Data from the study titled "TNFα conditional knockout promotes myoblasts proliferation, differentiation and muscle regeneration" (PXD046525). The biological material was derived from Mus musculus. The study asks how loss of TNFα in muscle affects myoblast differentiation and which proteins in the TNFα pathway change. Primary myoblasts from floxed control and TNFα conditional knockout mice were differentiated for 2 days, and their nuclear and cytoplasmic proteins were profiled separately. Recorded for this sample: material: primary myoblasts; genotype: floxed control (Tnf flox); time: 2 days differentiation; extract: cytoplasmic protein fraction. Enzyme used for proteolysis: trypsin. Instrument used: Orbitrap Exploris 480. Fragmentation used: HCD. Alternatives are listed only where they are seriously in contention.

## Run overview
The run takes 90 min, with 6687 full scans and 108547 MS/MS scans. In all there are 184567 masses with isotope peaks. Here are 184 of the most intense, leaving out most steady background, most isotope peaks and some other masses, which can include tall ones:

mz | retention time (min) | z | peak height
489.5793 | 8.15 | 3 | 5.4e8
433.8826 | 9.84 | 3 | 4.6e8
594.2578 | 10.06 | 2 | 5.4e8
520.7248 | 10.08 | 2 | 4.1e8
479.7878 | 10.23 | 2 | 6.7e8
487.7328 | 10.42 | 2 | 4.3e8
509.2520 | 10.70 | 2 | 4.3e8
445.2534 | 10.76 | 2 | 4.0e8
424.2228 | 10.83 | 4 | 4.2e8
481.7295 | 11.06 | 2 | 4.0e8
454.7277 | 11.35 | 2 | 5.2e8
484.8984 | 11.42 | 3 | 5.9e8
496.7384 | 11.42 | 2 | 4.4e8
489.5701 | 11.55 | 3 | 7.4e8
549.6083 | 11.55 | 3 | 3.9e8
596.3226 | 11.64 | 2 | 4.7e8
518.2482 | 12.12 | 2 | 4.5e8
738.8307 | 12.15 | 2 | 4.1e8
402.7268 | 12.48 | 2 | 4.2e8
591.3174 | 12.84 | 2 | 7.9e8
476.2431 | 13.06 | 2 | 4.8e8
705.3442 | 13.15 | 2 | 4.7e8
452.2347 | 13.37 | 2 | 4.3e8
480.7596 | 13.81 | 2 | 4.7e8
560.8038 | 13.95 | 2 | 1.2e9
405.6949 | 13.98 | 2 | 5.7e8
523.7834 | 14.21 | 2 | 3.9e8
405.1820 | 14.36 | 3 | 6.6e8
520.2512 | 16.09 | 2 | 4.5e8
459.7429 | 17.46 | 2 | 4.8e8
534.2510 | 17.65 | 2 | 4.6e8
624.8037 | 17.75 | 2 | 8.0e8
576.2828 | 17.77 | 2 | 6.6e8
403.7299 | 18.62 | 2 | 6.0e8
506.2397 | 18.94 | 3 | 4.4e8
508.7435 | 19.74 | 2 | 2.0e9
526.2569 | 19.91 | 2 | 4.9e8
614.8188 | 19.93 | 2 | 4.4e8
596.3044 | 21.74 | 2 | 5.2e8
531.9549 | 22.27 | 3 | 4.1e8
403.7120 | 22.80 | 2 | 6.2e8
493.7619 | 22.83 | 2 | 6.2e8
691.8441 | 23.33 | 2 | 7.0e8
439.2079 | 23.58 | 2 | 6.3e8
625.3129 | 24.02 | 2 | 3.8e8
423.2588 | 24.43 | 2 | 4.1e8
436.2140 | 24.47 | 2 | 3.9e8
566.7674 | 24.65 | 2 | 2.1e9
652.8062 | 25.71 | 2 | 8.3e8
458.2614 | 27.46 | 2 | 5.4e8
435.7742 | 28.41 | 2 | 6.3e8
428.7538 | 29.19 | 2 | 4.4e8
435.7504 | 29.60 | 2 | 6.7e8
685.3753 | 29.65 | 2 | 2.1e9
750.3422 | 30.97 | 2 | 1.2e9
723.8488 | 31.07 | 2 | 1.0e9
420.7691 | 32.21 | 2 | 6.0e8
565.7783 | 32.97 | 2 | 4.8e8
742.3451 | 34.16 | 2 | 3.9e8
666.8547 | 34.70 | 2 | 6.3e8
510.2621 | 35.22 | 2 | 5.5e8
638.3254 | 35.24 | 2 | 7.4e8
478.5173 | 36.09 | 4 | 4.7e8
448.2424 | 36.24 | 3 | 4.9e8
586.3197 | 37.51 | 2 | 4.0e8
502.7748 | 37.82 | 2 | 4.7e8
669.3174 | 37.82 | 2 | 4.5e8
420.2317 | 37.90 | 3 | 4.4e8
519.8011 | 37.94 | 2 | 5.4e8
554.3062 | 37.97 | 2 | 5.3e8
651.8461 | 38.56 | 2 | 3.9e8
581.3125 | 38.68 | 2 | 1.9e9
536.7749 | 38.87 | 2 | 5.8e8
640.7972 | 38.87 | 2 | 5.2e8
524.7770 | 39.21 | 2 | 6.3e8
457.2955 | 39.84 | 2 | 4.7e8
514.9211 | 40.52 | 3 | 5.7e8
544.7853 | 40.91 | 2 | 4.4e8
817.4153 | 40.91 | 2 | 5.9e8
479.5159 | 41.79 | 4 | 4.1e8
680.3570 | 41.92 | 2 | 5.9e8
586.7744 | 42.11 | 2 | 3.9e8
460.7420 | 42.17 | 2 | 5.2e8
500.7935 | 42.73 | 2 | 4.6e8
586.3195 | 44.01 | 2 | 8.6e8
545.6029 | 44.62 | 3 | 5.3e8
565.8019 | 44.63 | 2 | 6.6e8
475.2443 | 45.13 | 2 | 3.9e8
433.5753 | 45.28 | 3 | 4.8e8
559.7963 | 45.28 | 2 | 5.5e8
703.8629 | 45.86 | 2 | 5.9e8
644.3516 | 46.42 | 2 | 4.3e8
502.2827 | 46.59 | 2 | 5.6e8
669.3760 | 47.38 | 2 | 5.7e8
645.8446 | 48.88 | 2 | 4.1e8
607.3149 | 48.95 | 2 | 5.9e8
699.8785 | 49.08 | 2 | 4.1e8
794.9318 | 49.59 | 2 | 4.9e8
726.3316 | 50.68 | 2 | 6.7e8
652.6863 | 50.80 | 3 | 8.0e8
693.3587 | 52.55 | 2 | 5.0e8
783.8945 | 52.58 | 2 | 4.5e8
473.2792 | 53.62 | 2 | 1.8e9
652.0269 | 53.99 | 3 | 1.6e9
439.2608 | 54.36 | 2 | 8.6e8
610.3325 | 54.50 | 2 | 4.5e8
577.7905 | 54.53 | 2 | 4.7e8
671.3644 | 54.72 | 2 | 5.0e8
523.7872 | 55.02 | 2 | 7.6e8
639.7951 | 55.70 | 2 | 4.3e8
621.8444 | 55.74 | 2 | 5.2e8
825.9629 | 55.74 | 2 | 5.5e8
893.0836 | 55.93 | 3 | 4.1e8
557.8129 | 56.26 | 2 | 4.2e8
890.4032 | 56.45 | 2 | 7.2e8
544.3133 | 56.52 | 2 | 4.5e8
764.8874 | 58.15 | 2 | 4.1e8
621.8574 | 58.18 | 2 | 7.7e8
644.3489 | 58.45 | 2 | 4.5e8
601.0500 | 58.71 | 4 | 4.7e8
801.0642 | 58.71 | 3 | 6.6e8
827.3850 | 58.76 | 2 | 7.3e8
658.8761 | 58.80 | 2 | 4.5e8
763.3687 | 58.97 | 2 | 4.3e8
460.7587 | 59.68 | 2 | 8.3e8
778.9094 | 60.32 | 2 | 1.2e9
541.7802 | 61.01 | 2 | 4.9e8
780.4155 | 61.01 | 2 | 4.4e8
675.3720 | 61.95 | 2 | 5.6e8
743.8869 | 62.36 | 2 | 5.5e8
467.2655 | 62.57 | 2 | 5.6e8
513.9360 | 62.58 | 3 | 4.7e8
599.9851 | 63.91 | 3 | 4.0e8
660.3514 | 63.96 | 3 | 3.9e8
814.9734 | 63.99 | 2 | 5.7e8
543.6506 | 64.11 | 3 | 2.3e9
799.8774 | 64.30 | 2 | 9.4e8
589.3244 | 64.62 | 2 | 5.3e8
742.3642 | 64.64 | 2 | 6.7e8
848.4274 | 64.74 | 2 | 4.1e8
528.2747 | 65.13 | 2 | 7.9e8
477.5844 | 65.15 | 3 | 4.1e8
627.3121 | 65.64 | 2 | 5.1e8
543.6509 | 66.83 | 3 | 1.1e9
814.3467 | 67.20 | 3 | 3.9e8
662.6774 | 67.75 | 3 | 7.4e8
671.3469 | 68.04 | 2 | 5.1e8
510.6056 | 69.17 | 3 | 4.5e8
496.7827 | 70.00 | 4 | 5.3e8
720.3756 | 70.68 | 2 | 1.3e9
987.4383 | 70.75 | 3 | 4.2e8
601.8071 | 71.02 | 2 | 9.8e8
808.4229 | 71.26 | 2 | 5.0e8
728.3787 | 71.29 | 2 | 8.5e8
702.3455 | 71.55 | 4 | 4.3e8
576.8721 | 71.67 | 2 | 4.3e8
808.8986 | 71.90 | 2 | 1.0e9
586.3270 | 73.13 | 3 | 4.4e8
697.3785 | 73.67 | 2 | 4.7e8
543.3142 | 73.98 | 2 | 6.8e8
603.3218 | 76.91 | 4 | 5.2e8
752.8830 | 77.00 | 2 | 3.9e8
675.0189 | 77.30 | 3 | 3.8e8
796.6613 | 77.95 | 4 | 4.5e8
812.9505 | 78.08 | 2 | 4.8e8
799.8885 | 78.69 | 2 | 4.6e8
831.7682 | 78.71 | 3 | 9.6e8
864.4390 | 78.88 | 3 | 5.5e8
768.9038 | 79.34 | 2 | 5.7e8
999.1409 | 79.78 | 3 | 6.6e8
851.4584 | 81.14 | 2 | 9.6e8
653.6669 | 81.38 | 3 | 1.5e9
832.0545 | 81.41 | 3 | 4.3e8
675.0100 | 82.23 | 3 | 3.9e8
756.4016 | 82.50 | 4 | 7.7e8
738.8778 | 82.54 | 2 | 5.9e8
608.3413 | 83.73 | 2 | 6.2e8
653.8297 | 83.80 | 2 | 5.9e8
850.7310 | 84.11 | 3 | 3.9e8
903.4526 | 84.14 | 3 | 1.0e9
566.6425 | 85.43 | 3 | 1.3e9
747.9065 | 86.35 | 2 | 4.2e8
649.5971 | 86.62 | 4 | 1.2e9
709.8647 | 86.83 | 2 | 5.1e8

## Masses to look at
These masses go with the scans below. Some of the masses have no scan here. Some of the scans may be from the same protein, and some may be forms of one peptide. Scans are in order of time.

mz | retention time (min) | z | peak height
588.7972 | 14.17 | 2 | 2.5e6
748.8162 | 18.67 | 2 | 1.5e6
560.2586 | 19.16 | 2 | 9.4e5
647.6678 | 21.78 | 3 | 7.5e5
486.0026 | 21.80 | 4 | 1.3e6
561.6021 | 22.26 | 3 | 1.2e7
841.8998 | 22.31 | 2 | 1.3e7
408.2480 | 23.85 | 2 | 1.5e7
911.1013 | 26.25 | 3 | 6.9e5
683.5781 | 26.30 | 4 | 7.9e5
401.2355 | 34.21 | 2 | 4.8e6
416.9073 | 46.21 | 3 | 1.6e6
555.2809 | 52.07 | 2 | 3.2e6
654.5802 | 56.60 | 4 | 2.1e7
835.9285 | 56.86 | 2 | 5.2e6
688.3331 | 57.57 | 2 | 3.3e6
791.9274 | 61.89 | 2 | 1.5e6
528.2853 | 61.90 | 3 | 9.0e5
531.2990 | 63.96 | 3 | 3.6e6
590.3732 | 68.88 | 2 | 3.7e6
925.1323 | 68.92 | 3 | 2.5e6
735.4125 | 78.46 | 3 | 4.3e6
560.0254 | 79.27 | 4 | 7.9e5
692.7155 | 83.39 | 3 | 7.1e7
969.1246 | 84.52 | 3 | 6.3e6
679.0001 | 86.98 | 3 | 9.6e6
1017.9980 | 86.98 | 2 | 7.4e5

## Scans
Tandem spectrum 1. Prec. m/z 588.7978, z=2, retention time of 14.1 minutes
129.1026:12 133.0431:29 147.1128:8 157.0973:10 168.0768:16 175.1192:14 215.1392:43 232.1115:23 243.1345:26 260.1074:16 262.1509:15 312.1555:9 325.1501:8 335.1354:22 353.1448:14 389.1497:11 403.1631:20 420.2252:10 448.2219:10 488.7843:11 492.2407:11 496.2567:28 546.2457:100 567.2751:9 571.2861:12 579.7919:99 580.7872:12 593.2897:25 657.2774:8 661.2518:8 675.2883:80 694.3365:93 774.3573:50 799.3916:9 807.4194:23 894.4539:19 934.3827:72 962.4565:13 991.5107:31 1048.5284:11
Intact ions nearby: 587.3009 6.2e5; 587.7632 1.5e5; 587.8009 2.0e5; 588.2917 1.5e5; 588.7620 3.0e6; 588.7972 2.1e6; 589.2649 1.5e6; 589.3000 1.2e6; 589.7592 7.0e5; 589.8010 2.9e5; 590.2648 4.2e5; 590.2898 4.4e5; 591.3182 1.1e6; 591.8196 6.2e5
Top hit: QGPSLTTTESR - secure, 99%
Protein: Lysosomal alpha-glucosidase (Gaa, P70699)
Assignments:
p-H2O++: 579.7919
y6: 694.3365
y9: 991.5107
y9++: 496.2567
y5: 593.2897
y7: 807.4194
y8: 894.4539
b2-H2O: 168.0768
y2: 262.1509
y1: 175.1192
b4-NH3: 353.1448
y4: 492.2407
y10: 1048.5284
b6-NH3: 567.2751

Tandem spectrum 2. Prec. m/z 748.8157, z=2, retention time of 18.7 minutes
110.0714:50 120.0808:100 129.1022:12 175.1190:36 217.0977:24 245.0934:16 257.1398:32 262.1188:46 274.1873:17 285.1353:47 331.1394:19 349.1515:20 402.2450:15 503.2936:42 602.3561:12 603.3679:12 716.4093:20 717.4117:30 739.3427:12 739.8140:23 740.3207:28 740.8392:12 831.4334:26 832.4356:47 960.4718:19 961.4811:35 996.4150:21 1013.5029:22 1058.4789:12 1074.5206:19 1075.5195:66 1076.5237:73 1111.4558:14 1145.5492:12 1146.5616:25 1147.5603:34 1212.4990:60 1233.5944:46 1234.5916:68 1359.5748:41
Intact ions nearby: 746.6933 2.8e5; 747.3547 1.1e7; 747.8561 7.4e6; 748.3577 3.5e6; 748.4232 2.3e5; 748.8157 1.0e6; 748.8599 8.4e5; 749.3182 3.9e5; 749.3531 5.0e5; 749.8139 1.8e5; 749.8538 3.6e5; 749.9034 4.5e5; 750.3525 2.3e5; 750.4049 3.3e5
Top hit: HFTDSESPC(+57.02)FNR - probable, 90%
Protein: E3 ubiquitin-protein ligase RNF14 (Rnf14, Q9JI90)
Assignments:
imm F: 120.0808
y10: 1212.4990
imm H: 110.0714
b2: 285.1353
y11: 1359.5748
y1: 175.1190
a2: 257.1398
p-H2O++ 13C: 740.3207
p-H2O++: 739.8140
y8: 996.4150
y9: 1111.4558
Further peaks fit a co-eluting peptide: FNSANEDNVTQVR (2+, m/z 747.36): b2 262.1188, y2 274.1873, b3 349.1515, y3 402.2450, y4 503.2936, y6 716.4093, y7 831.4334, y8 960.4718, y9 1074.5206

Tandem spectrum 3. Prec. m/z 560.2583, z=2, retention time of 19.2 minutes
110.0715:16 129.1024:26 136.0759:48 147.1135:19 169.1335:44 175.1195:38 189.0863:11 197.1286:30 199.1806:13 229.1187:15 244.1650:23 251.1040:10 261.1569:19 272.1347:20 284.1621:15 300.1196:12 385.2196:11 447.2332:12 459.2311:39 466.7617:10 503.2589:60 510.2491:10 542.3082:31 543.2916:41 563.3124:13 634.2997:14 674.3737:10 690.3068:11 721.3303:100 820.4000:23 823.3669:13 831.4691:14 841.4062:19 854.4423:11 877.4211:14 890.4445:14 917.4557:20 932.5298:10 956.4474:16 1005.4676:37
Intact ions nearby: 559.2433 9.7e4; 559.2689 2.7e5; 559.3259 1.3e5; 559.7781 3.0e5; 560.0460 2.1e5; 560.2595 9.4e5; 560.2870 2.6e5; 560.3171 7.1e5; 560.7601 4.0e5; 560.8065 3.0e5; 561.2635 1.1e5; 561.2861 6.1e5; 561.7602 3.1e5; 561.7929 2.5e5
Top hit: SDPVSMPGSSR - secure, 99%
Protein: BCAS3 microtubule associated cell migration factor (Bcas3, Q8CCN5)
Assignments:
y7: 721.3303
y5: 503.2589
y9++: 459.2311
y1: 175.1195
y8: 820.4000
y9: 917.4557
int PVS: 284.1621
y6: 634.2997
b3: 300.1196

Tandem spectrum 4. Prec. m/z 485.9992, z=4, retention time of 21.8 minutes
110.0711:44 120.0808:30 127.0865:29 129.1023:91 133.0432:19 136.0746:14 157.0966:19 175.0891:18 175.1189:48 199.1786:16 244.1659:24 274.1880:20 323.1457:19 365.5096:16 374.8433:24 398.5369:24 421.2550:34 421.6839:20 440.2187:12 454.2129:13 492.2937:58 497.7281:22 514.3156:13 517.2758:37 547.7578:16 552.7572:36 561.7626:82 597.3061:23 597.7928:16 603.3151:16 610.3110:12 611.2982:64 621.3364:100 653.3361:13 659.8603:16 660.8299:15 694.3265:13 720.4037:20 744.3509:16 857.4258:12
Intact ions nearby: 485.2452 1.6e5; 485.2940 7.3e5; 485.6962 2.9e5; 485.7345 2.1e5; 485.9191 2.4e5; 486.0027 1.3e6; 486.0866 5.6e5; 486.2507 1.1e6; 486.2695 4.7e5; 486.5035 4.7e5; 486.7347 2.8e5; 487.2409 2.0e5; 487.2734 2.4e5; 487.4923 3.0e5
Top hit: ANHPHNVHSQVVEAFVR - probable, 90%
Protein: Death domain-containing protein CRADD (Cradd, O88843)
Assignments:
y5: 621.3364
b10++: 561.7626
b11++: 611.2982
y4: 492.2937
y1: 175.1189
imm H: 110.0711
b10-H2O++: 552.7572
y3: 421.2550
imm F: 120.0808
b10+++: 374.8433
b9++: 497.7281
y6: 720.4037
y2: 274.1880
b3: 323.1457
b12++: 660.8299
b8++: 454.2129

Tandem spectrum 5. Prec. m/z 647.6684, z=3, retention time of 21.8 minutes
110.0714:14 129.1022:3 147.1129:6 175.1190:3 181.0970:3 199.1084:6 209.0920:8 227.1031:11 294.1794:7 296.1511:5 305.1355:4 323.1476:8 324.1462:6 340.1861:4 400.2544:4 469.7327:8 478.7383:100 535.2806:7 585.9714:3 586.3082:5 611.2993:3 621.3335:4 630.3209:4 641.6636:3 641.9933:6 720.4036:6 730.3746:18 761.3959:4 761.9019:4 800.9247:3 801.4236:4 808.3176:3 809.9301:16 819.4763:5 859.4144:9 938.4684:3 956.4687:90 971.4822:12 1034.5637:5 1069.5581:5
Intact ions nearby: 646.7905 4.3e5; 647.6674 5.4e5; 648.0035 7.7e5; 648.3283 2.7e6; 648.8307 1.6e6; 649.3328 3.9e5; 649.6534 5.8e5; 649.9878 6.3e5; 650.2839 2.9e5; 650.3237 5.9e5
Same neutral mass as scan 4, at another charge and at about the same time. The peaks in common include that scan's b3, b11++, y1, y5 and y6.
Top hit: ANHPHNVHSQVVEAFVR - secure, 99%
Protein: Death domain-containing protein CRADD (Cradd, O88843)
Assignments:
y14++: 809.9301
imm H: 110.0714
b3: 323.1476
y6: 720.4036
p-NH3+++: 641.9933
y9: 1034.5637
y10++: 586.3082
y7: 819.4763
y13++ 13C: 761.9019
y14-NH3++: 801.4236
y13++: 761.3959
b3-H2O: 305.1355
y5: 621.3335
y14-H2O++: 800.9247
y1: 175.1190
p-H2O+++: 641.6636
b11++: 611.2993
y15+++: 585.9714

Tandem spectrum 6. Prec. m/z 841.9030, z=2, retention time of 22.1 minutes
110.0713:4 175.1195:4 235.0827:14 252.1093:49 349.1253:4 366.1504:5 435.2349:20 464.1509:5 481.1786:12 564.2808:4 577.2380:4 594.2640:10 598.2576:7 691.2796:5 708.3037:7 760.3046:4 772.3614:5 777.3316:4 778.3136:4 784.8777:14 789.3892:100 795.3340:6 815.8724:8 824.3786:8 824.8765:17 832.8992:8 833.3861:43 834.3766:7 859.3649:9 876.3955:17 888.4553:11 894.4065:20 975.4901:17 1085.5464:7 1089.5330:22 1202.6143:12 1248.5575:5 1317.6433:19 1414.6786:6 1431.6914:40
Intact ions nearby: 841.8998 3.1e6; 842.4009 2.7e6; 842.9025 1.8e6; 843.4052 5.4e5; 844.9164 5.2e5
Top hit: NHNDLNSVPQEPYR - secure, 99%
Protein: Lysosomal alpha-glucosidase (Gaa, P70699)
Assignments:
y6: 789.3892
b2: 252.1093
p-NH3++: 833.3861
y12: 1431.6914
y9: 1089.5330
y3: 435.2349
b8: 894.4065
y11: 1317.6433
b8-H2O: 876.3955
y8: 975.4901
y13++: 784.8777
b2-NH3: 235.0827
y10: 1202.6143
b4: 481.1786
y7: 888.4553
b5: 594.2640
p-H2O++: 832.8992
b6: 708.3037
b7: 795.3340
b3: 366.1504
b6-NH3: 691.2796
y6-NH3: 772.3614
b11: 1248.5575
b4-NH3: 464.1509
y4: 564.2808
y1: 175.1195
b7-NH3: 778.3136
imm H: 110.0713
b7-H2O: 777.3316
b5-NH3: 577.2380
b3-NH3: 349.1253

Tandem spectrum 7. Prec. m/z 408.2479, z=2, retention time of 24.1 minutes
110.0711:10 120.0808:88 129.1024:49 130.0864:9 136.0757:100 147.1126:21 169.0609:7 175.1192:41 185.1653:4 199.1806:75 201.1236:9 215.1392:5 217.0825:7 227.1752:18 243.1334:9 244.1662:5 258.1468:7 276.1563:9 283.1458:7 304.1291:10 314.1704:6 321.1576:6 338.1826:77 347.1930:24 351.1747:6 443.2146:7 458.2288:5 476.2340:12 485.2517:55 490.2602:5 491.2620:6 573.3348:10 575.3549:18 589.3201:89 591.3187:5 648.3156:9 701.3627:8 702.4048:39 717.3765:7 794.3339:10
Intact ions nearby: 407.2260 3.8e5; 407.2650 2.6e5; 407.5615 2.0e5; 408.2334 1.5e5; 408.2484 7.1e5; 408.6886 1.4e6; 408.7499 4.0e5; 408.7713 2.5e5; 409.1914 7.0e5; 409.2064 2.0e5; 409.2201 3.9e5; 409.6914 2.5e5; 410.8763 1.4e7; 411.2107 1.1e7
Top hit: no peptide assigned

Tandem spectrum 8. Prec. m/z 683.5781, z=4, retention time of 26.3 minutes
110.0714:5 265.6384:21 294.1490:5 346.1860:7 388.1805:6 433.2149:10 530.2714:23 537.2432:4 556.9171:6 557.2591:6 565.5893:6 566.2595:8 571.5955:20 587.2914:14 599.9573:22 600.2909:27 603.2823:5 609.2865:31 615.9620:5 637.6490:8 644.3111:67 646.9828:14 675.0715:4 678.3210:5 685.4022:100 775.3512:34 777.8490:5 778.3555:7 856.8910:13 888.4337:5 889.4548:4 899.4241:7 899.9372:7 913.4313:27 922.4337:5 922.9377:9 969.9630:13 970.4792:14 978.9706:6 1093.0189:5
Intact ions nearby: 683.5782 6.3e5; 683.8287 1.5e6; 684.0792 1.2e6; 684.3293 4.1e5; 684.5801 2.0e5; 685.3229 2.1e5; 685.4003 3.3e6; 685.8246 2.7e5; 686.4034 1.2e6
Top hit: EPELSHSGSERPEHTGLLMGGPSGGGR - probable, 90%
Protein: Basal cell adhesion molecule (Bcam, Q9R069)
Assignments:
y8: 644.3111
y9: 775.3512
b17-H2O++: 913.4313
y6: 530.2714
y6++: 265.6384
y7: 587.2914
b16-H2O++: 856.8910
b18-H2O++: 969.9630
y5: 433.2149
b17++ 13C: 922.9377
y4: 346.1860
b14-H2O++ 13C: 778.3555
y9++: 388.1805
b18++: 978.9706
y10: 888.4337
y7++: 294.1490
b17++: 922.4337
b21-NH3++: 1093.0189
b14-H2O++: 777.8490
imm H: 110.0714

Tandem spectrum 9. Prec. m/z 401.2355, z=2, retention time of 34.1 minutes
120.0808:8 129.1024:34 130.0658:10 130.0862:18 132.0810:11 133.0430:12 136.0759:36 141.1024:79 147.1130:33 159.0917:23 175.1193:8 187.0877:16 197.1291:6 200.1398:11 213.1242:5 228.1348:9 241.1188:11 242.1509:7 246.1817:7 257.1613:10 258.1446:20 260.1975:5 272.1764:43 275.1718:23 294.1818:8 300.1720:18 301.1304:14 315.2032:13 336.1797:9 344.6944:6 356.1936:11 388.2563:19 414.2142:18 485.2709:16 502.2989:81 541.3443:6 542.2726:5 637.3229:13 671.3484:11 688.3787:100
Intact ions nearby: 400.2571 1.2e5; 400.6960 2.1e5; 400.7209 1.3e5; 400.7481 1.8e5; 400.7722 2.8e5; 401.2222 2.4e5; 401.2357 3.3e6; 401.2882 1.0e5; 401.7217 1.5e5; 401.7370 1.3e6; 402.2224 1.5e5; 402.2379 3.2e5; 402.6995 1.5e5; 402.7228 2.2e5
Top hit: WLGGLQK - favoured, 65% or LWGGLQK - outside chance, 30%
Protein: Agrin (Agrn, A2ASQ1), if the peptide is right
Assignments (top candidate):
y5: 502.2989
a2: 272.1764
y1-H2O: 129.1024
y1: 147.1130
imm W: 159.0917
y2: 275.1718
y2-NH3: 258.1446
y3: 388.2563
b4: 414.2142
y1-NH3: 130.0862
b2: 300.1720
y5-NH3: 485.2709
int GGLQ: 356.1936
y2-H2O: 257.1613
int LGG: 228.1348

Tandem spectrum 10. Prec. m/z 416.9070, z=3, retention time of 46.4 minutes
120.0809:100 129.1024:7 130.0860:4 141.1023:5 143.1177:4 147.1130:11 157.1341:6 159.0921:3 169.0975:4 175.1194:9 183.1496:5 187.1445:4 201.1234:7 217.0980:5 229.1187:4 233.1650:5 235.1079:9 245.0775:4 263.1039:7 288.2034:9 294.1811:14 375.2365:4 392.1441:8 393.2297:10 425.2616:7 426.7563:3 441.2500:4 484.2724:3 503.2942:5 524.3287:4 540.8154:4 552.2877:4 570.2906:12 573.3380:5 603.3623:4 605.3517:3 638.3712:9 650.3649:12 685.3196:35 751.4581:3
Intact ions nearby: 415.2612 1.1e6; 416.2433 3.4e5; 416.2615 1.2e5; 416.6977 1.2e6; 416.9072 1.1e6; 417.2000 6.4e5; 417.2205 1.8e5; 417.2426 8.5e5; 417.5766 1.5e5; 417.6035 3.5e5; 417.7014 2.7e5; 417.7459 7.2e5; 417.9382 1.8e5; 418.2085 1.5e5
Top hit: APLDTINVHLR - secure, 99%
Protein: Lysosomal alpha-glucosidase (Gaa, P70699)
Assignments:
y10+++: 393.2297
y5: 638.3712
y1: 175.1194
y2: 288.2034
y3: 425.2616
a2: 141.1023
b2: 169.0975
y4: 524.3287
y9++: 540.8154
y8++: 484.2724
y7++: 426.7563
y6: 751.4581

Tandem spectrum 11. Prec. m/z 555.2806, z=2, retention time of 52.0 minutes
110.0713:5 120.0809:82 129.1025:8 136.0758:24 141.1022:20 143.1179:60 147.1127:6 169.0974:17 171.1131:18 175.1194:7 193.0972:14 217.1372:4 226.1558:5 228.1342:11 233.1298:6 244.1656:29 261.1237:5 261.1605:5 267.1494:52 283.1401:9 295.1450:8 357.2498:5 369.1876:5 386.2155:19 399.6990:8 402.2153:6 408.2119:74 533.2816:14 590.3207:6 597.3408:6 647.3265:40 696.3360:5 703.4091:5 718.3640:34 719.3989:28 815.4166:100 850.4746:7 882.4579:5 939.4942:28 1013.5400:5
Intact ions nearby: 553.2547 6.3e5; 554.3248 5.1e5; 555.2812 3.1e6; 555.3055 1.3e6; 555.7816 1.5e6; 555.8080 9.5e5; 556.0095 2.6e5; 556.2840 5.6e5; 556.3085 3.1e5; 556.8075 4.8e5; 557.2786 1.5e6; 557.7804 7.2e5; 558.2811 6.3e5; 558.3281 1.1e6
Top hit: FFPANFPNR - secure, 99%
Protein: Signal peptide peptidase (Hm13, Q9D8V0)
Assignments:
y7: 815.4166
imm F: 120.0809
y7++: 408.2119
y5: 647.3265
y6: 718.3640
int PA-CO: 141.1022
y3: 386.2155
int PA: 169.0974
y4: 533.2816
int PAN: 283.1401
b2: 295.1450
y7-NH3++: 399.6990
y1: 175.1194
y3-NH3: 369.1876

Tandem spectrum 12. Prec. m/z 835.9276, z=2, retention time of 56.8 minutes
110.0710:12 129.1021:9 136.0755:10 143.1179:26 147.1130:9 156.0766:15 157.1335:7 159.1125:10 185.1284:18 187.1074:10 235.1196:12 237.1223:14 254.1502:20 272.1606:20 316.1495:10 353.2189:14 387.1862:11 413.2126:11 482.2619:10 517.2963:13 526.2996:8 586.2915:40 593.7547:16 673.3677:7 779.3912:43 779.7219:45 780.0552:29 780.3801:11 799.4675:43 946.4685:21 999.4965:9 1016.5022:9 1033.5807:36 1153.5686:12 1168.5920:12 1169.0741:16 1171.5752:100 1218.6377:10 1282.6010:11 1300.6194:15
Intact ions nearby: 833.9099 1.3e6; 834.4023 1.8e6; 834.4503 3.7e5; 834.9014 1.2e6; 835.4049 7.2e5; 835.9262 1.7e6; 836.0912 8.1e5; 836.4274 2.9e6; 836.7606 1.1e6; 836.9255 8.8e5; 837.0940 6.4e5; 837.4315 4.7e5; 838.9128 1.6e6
Top hit: LASVEPQGSEFLGTVH - secure, 99%
Protein: Basal cell adhesion molecule (Bcam, Q9R069)
Assignments:
y11: 1171.5752
y11++: 586.2915
y9: 946.4685
b3-H2O: 254.1502
b3: 272.1606
b2: 185.1284
y12: 1300.6194
y1: 156.0766
b4-H2O: 353.2189
y11-H2O: 1153.5686
imm H: 110.0710
y4: 413.2126
int ASVE: 387.1862
y12-H2O: 1282.6010
int SV-CO: 159.1125
b5-H2O: 482.2619
int SVE: 316.1495
int SV: 187.1074
y5: 526.2996
y6: 673.3677
a2: 157.1335

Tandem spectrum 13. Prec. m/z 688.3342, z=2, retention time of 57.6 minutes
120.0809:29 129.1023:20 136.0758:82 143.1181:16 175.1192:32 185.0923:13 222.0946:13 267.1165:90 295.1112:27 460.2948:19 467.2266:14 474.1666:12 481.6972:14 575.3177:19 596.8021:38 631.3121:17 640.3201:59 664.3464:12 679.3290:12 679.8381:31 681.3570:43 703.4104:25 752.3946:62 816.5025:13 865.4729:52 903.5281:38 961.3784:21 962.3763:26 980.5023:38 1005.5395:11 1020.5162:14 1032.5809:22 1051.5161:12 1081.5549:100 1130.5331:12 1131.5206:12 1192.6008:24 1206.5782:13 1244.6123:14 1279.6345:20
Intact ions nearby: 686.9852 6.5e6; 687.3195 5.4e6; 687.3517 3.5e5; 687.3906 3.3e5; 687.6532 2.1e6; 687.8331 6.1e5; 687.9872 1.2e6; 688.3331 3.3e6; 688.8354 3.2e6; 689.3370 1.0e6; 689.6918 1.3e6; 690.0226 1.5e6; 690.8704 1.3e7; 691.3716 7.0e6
Top hit: no peptide assigned

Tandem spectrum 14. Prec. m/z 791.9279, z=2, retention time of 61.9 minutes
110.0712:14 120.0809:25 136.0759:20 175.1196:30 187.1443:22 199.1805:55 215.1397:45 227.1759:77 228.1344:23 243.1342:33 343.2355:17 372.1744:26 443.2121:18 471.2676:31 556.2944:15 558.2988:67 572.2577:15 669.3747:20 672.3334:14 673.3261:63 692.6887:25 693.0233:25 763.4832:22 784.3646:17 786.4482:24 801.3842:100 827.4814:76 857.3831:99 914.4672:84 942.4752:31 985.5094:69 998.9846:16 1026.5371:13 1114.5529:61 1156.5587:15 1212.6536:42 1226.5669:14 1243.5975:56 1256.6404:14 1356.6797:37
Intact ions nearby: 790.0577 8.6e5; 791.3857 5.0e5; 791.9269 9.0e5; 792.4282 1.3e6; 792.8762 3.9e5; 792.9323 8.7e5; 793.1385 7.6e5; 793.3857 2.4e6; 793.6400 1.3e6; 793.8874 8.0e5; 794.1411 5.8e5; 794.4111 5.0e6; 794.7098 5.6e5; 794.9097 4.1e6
Top hit: LLLEEALQDSPQAR - secure, 99%
Protein: DCC-interacting protein 13-beta (Appl2, Q8K3G9)
Assignments:
y7: 801.3842
y8: 914.4672
b2: 227.1759
y9: 985.5094
y5: 558.2988
y6: 673.3261
y10: 1114.5529
y11: 1243.5975
a2: 199.1805
int LE-CO: 215.1397
y12: 1356.6797
int LE: 243.1342
y4: 471.2676
y1: 175.1196
int LEE: 372.1744
b6: 669.3747
int LEEA: 443.2121
y7-NH3: 784.3646
y11-NH3: 1226.5669

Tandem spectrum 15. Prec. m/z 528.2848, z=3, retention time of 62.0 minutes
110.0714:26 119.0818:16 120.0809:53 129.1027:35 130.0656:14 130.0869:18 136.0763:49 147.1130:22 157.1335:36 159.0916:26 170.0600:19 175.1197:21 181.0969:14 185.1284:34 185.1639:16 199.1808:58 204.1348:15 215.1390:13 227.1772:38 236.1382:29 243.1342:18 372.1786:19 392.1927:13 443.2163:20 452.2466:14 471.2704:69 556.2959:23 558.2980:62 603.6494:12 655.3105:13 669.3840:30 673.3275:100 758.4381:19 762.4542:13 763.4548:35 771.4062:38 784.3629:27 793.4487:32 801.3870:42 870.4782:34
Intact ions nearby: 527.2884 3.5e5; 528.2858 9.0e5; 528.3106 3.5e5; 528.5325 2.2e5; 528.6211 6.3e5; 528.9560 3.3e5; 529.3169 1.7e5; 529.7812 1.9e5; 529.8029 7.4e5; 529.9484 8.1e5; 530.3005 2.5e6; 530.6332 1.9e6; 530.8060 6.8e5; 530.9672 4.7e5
Same neutral mass as scan 14, in a different charge state and at about the same time. Shared peaks include scan 14's b2, b6, y1, y4, y5, y6 and y7.
Top hit: LLLEEALQDSPQAR - secure, 99%
Protein: DCC-interacting protein 13-beta (Appl2, Q8K3G9)
Assignments:
y6: 673.3275
y4: 471.2704
y5: 558.2980
a2: 199.1808
y7: 801.3870
b2: 227.1772
int AL-CO: 157.1335
int AL: 185.1284
b6: 669.3840
y4++: 236.1382
y7-NH3: 784.3629
y1: 175.1197
int LEEA: 443.2163
int LEE: 372.1786
int LE: 243.1342
y7-H2O++: 392.1927
int LE-CO: 215.1390

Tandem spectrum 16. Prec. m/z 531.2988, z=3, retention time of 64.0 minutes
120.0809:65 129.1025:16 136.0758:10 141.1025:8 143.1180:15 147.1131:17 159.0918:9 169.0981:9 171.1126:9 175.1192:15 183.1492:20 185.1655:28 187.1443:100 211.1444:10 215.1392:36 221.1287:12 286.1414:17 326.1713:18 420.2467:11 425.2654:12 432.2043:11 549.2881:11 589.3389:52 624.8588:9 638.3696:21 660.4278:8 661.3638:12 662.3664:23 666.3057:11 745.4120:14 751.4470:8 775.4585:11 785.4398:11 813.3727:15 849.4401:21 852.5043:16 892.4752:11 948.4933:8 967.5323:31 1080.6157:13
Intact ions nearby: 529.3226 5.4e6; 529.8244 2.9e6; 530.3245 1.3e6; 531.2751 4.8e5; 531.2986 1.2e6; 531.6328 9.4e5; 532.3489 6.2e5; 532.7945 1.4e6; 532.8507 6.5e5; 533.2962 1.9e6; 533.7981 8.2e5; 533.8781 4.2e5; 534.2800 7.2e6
Compared with scan 10, the neutral mass is about 343.18 Da heavier. The peaks in common include that scan's y1, y3 and y5.
Top hit: TLEAPLDTINVHLR - secure, 99%
Protein: Lysosomal alpha-glucosidase (Gaa, P70699)
Assignments:
a2: 187.1443
y10++: 589.3389
b2: 215.1392
y8: 967.5323
y5: 638.3696
int PL-CO: 183.1492
b3-H2O: 326.1713
y7: 852.5043
y1: 175.1192
y9: 1080.6157
y3: 425.2654
int PL: 211.1444
y11++: 624.8588
int AP: 169.0981
int AP-CO: 141.1025

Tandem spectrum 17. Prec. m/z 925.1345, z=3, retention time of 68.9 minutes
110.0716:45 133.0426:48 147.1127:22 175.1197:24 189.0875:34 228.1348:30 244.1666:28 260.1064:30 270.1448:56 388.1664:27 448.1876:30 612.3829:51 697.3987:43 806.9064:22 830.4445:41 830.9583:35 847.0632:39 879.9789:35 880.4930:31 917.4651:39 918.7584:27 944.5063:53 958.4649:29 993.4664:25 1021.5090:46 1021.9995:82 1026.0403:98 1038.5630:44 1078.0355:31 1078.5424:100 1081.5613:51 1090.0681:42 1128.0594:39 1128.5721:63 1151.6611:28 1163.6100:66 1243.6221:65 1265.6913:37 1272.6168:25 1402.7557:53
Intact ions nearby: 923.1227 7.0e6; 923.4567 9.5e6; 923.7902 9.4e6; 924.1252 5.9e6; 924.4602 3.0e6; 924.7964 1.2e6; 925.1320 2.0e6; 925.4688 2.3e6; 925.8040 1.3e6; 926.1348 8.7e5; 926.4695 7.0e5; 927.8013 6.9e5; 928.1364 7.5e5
Top hit: TSVC(+57.02)FQYEVSAVHNLNPSQPNLIR - secure, 99%
Protein: Large ribosomal subunit protein mL39 (Mrpl39, Q9JKF7)
Assignments:
y18++: 1026.0403
y20++: 1163.6100
y21++: 1243.6221
b3-H2O: 270.1448
y17++: 944.5063
y12: 1402.7557
y19-NH3++: 1081.5613
y5: 612.3829
imm C(cam): 133.0426
imm H: 110.0716
y9: 1038.5630
y19++: 1090.0681
y15++: 830.4445
y11: 1265.6913
y16++: 879.9789
b2: 189.0875
int VC(+57.02): 260.1064
b4: 448.1876
int NL: 228.1348
y10: 1151.6611
y1: 175.1197

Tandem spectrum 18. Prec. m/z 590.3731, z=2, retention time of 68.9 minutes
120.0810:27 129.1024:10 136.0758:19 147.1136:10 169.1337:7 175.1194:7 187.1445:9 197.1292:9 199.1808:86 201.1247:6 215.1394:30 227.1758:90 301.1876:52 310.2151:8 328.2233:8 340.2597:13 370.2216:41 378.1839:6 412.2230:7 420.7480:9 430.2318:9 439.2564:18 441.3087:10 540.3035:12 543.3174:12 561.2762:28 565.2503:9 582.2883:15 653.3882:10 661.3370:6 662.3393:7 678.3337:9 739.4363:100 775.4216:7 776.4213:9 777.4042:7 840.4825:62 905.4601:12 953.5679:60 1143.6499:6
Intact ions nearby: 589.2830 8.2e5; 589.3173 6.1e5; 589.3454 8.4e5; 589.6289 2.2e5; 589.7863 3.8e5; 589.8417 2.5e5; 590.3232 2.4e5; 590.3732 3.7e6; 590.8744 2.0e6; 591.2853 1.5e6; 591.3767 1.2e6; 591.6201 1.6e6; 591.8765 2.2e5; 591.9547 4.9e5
Top hit: LLITPVLEPGK - secure, 99%
Protein: Lysosomal alpha-glucosidase (Gaa, P70699)
Assignments:
y7: 739.4363
b2: 227.1758
a2: 199.1808
y8: 840.4825
y9: 953.5679
y3: 301.1876
y7++: 370.2216
int IT: 215.1394
int PVLE: 439.2564
b3: 340.2597
y5: 543.3174
b4: 441.3087
y1-H2O: 129.1024
y1: 147.1136
int IT-CO: 187.1445
y4: 430.2318
int PV: 197.1292
y8++: 420.7480
int PVL: 310.2151
int LIT: 328.2233
y4-H2O: 412.2230
int PV-CO: 169.1337

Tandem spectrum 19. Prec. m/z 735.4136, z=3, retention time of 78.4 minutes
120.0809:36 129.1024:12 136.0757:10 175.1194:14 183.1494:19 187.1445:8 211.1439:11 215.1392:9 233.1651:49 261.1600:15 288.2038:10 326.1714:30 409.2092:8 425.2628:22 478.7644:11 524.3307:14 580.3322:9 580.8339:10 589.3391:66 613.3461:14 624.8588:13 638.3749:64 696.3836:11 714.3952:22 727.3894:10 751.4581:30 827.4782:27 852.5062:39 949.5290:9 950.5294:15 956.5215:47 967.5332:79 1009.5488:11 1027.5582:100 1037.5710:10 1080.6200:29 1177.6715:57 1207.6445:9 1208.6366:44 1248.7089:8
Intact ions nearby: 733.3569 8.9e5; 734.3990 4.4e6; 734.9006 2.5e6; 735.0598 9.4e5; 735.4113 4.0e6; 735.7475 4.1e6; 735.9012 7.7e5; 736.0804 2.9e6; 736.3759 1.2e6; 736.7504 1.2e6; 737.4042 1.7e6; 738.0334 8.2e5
Compared with scan 16, the neutral mass is about 612.34 Da heavier. Shared peaks include scan 16's y1, y3, y5, y7, y8, y9, y10++ and y11++. Moved by the same mass: that scan's b2 to 827.4782 (b7 here).
Top hit: KGQWLTLEAPLDTINVHLR - secure, 99%
Protein: Lysosomal alpha-glucosidase (Gaa, P70699)
Assignments:
b9: 1027.5582
y8: 967.5332
y10++: 589.3391
y5: 638.3749
y10: 1177.6715
b8: 956.5215
y7: 852.5062
int PLD: 326.1714
y6: 751.4581
y9: 1080.6200
b7: 827.4782
b6: 714.3952
y3: 425.2628
int PL-CO: 183.1494
y4: 524.3307
y1: 175.1194
b5: 613.3461
y11++: 624.8588
b8++: 478.7644
b6-H2O: 696.3836
b9-H2O: 1009.5488
int PL: 211.1439
y10-H2O++ 13C: 580.8339
y2: 288.2038
b13++: 727.3894
y10-H2O++: 580.3322
y8-H2O: 949.5290
int LT: 215.1392
y11: 1248.7089
int LT-CO: 187.1445

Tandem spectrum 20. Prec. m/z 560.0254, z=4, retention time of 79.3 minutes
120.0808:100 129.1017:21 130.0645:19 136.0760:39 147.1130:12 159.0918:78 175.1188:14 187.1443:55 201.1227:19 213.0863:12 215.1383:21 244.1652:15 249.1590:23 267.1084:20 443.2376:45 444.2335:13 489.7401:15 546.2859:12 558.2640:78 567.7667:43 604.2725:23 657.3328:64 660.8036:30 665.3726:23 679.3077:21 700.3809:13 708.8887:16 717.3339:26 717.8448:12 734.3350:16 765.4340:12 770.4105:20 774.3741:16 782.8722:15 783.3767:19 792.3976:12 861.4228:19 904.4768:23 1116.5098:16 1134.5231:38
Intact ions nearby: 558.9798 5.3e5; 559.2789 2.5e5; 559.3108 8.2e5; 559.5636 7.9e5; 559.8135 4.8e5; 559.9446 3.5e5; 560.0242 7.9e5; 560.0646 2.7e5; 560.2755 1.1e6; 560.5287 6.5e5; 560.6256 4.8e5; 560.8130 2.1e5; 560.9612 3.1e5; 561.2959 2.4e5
Top hit: EHPEHYVLEWFLVDGT(-18.01)GAR - outside chance, 35% or other - favoured, 65%
Protein: Basal cell adhesion molecule (Bcam, Q9R069), if the peptide is right
Assignments:
imm F: 120.0808
y6: 558.2640
imm W: 159.0918
y7: 657.3328
y5: 443.2376
b9++: 567.7667
imm Y: 136.0760
b9: 1134.5231
b10++: 660.8036
b2: 267.1084
y8: 770.4105
b9-H2O: 1116.5098
b11++: 734.3350
y1: 175.1188

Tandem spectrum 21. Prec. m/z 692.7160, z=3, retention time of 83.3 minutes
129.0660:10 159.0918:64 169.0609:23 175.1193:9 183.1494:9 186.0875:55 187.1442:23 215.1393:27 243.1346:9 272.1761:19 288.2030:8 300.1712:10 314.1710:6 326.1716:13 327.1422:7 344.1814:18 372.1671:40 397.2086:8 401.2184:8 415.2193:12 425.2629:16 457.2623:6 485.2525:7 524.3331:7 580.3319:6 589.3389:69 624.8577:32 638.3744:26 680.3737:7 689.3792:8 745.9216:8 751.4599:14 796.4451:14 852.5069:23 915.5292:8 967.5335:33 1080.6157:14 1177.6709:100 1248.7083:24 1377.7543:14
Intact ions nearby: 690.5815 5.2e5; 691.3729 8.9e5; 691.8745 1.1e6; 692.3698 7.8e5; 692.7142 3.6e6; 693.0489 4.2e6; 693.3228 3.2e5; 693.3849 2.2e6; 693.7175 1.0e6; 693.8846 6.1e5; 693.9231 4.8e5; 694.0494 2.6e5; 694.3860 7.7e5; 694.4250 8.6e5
Relative to scan 19, the neutral mass is about 128.09 Da lighter. Recurring here: that scan's y6, y7, y8, y9, y10, y10++, y11 and y11++. Shifted by that mass: that scan's b5 to 485.2525 (b4 here).
Top hit: GQWLTLEAPLDTINVHLR - secure, 99%
Protein: Lysosomal alpha-glucosidase (Gaa, P70699)
Assignments:
y10: 1177.6709
y10++: 589.3389
imm W: 159.0918
b2: 186.0875
b3: 372.1671
y8: 967.5335
y11++: 624.8577
int LT: 215.1393
y5: 638.3744
y11: 1248.7083
y7: 852.5069
int LT-CO: 187.1442
b2-NH3: 169.0609
int WL-CO: 272.1761
int TLE: 344.1814
y3: 425.2629
y9: 1080.6157
y12: 1377.7543
y6: 751.4599
y14++: 796.4451
int PLD: 326.1716
int TLEA: 415.2193
int WL: 300.1712
int LE: 243.1346
y1: 175.1193
y12++: 689.3792
y13++: 745.9216
int APLD: 397.2086
int WLT: 401.2184
y2: 288.2030
b4: 485.2525
y12-H2O++: 680.3737
y4: 524.3331
int LEA: 314.1710
y10-H2O++: 580.3319

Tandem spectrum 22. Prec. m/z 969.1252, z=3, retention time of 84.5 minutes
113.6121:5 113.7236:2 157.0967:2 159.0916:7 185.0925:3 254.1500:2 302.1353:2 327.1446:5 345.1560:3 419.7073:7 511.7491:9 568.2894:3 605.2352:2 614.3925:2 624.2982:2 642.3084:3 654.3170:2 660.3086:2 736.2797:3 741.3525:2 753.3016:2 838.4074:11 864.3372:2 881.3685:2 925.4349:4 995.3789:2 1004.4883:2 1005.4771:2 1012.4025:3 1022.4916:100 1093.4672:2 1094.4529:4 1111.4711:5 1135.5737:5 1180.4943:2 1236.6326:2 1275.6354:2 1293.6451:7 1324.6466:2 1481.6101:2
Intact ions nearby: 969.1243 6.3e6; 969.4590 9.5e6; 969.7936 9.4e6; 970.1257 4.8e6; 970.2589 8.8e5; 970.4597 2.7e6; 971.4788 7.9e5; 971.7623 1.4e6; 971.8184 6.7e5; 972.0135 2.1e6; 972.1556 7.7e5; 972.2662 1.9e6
Top hit: GTWYNMQMVSVDSLGTLPSPSSASSFR - secure, 99%
Protein: Lysosomal alpha-glucosidase (Gaa, P70699)
Assignments:
y10: 1022.4916
y8: 838.4074
y10++: 511.7491
y8++: 419.7073
imm W: 159.0916
y13: 1293.6451
b9: 1111.4711
y11: 1135.5737
b3-H2O: 327.1446
y9: 925.4349
b9-NH3: 1094.4529
y11++: 568.2894
int PS: 185.0925
b3: 345.1560
b6-NH3: 736.2797
b8: 1012.4025
b9-H2O: 1093.4672
y10-H2O: 1004.4883
b6: 753.3016
y7: 741.3525
y13-H2O: 1275.6354
b7: 881.3685
b7-NH3: 864.3372
y12: 1236.6326
int PS-CO: 157.0967
b5-NH3: 605.2352
b10-H2O: 1180.4943
b13-H2O: 1481.6101
int SVD: 302.1353
b8-NH3: 995.3789
y6: 654.3170

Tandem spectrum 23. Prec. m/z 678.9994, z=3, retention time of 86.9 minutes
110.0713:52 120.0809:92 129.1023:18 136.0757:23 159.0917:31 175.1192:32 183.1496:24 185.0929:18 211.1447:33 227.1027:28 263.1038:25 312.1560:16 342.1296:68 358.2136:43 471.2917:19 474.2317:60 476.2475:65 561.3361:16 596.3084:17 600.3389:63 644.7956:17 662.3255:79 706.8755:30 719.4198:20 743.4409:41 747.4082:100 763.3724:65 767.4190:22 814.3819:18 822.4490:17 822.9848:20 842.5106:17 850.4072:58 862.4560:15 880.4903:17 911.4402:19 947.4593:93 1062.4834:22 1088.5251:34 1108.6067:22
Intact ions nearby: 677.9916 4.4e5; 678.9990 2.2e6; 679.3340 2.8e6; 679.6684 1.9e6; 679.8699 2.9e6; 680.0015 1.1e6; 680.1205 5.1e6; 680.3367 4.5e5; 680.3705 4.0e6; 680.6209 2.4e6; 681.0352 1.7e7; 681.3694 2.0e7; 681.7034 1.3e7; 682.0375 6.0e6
Top hit: PLFLEFPEDPSTWSVDR - secure, 99%
Protein: Lysosomal alpha-glucosidase (Gaa, P70699)
Assignments:
b6: 747.4082
y8: 947.4593
imm F: 120.0809
y5: 662.3255
int PED: 342.1296
y4: 476.2475
y6: 763.3724
b5: 600.3389
y8++: 474.2317
y7: 850.4072
b3: 358.2136
b9: 1088.5251
b2: 211.1447
y1: 175.1192
imm W: 159.0917
int PE: 227.1027
a2: 183.1496
y9: 1062.4834
b4: 471.2917
int PS: 185.0929
y11++: 644.7956

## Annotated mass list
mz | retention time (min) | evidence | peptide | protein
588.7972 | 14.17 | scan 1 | QGPSLTTTESR | Gaa
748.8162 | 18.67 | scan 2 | HFTDSESPC(+57.02)FNR | Rnf14
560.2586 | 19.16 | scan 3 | SDPVSMPGSSR | Bcas3
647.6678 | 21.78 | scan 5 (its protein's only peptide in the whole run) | ANHPHNVHSQVVEAFVR | Cradd (rests on one peptide)
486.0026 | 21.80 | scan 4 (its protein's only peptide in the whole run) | ANHPHNVHSQVVEAFVR | Cradd (rests on one peptide)
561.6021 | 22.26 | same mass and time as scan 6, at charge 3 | NHNDLNSVPQEPYR | Gaa
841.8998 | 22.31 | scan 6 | NHNDLNSVPQEPYR | Gaa
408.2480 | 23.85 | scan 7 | unknown | -
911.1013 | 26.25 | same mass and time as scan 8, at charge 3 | EPELSHSGSERPEHTGLLMGGPSGGGR | Bcam
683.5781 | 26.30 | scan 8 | EPELSHSGSERPEHTGLLMGGPSGGGR | Bcam
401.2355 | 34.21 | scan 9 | WLGGLQK (uncertain) | Agrn, if the peptide is right
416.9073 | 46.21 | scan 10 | APLDTINVHLR | Gaa
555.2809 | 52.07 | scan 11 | FFPANFPNR | Hm13
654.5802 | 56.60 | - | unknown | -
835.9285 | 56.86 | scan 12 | LASVEPQGSEFLGTVH | Bcam
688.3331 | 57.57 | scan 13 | unknown | -
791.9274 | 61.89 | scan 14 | LLLEEALQDSPQAR | Appl2
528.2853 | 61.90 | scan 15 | LLLEEALQDSPQAR | Appl2
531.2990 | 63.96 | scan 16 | TLEAPLDTINVHLR | Gaa
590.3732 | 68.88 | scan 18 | LLITPVLEPGK | Gaa
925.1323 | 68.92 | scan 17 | TSVC(+57.02)FQYEVSAVHNLNPSQPNLIR | Mrpl39
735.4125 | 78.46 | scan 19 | KGQWLTLEAPLDTINVHLR | Gaa
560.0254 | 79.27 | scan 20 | EHPEHYVLEWFLVDGT(-18.01)GAR (only a guess) | Bcam, if the peptide is right
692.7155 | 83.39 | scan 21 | GQWLTLEAPLDTINVHLR | Gaa
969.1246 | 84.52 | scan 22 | GTWYNMQMVSVDSLGTLPSPSSASSFR | Gaa
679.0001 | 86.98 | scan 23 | PLFLEFPEDPSTWSVDR | Gaa
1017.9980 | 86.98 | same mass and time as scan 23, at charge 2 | PLFLEFPEDPSTWSVDR | Gaa

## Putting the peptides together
- Scans 1, 6, 10, 16, 18, 19, 21, 22 and 23: 9 peptides of Lysosomal alpha-glucosidase (Gaa, P70699). These scans cover residues 673-686, 726-742, 750-760, 770-796, 802-820 and 828-838 of its 953 residues.
- Scans 8 and 12: 2 peptides of Basal cell adhesion molecule (Bcam, Q9R069). These scans cover residues 72-87 and 586-612 of its 622 residues. Scan 20 may belong here too.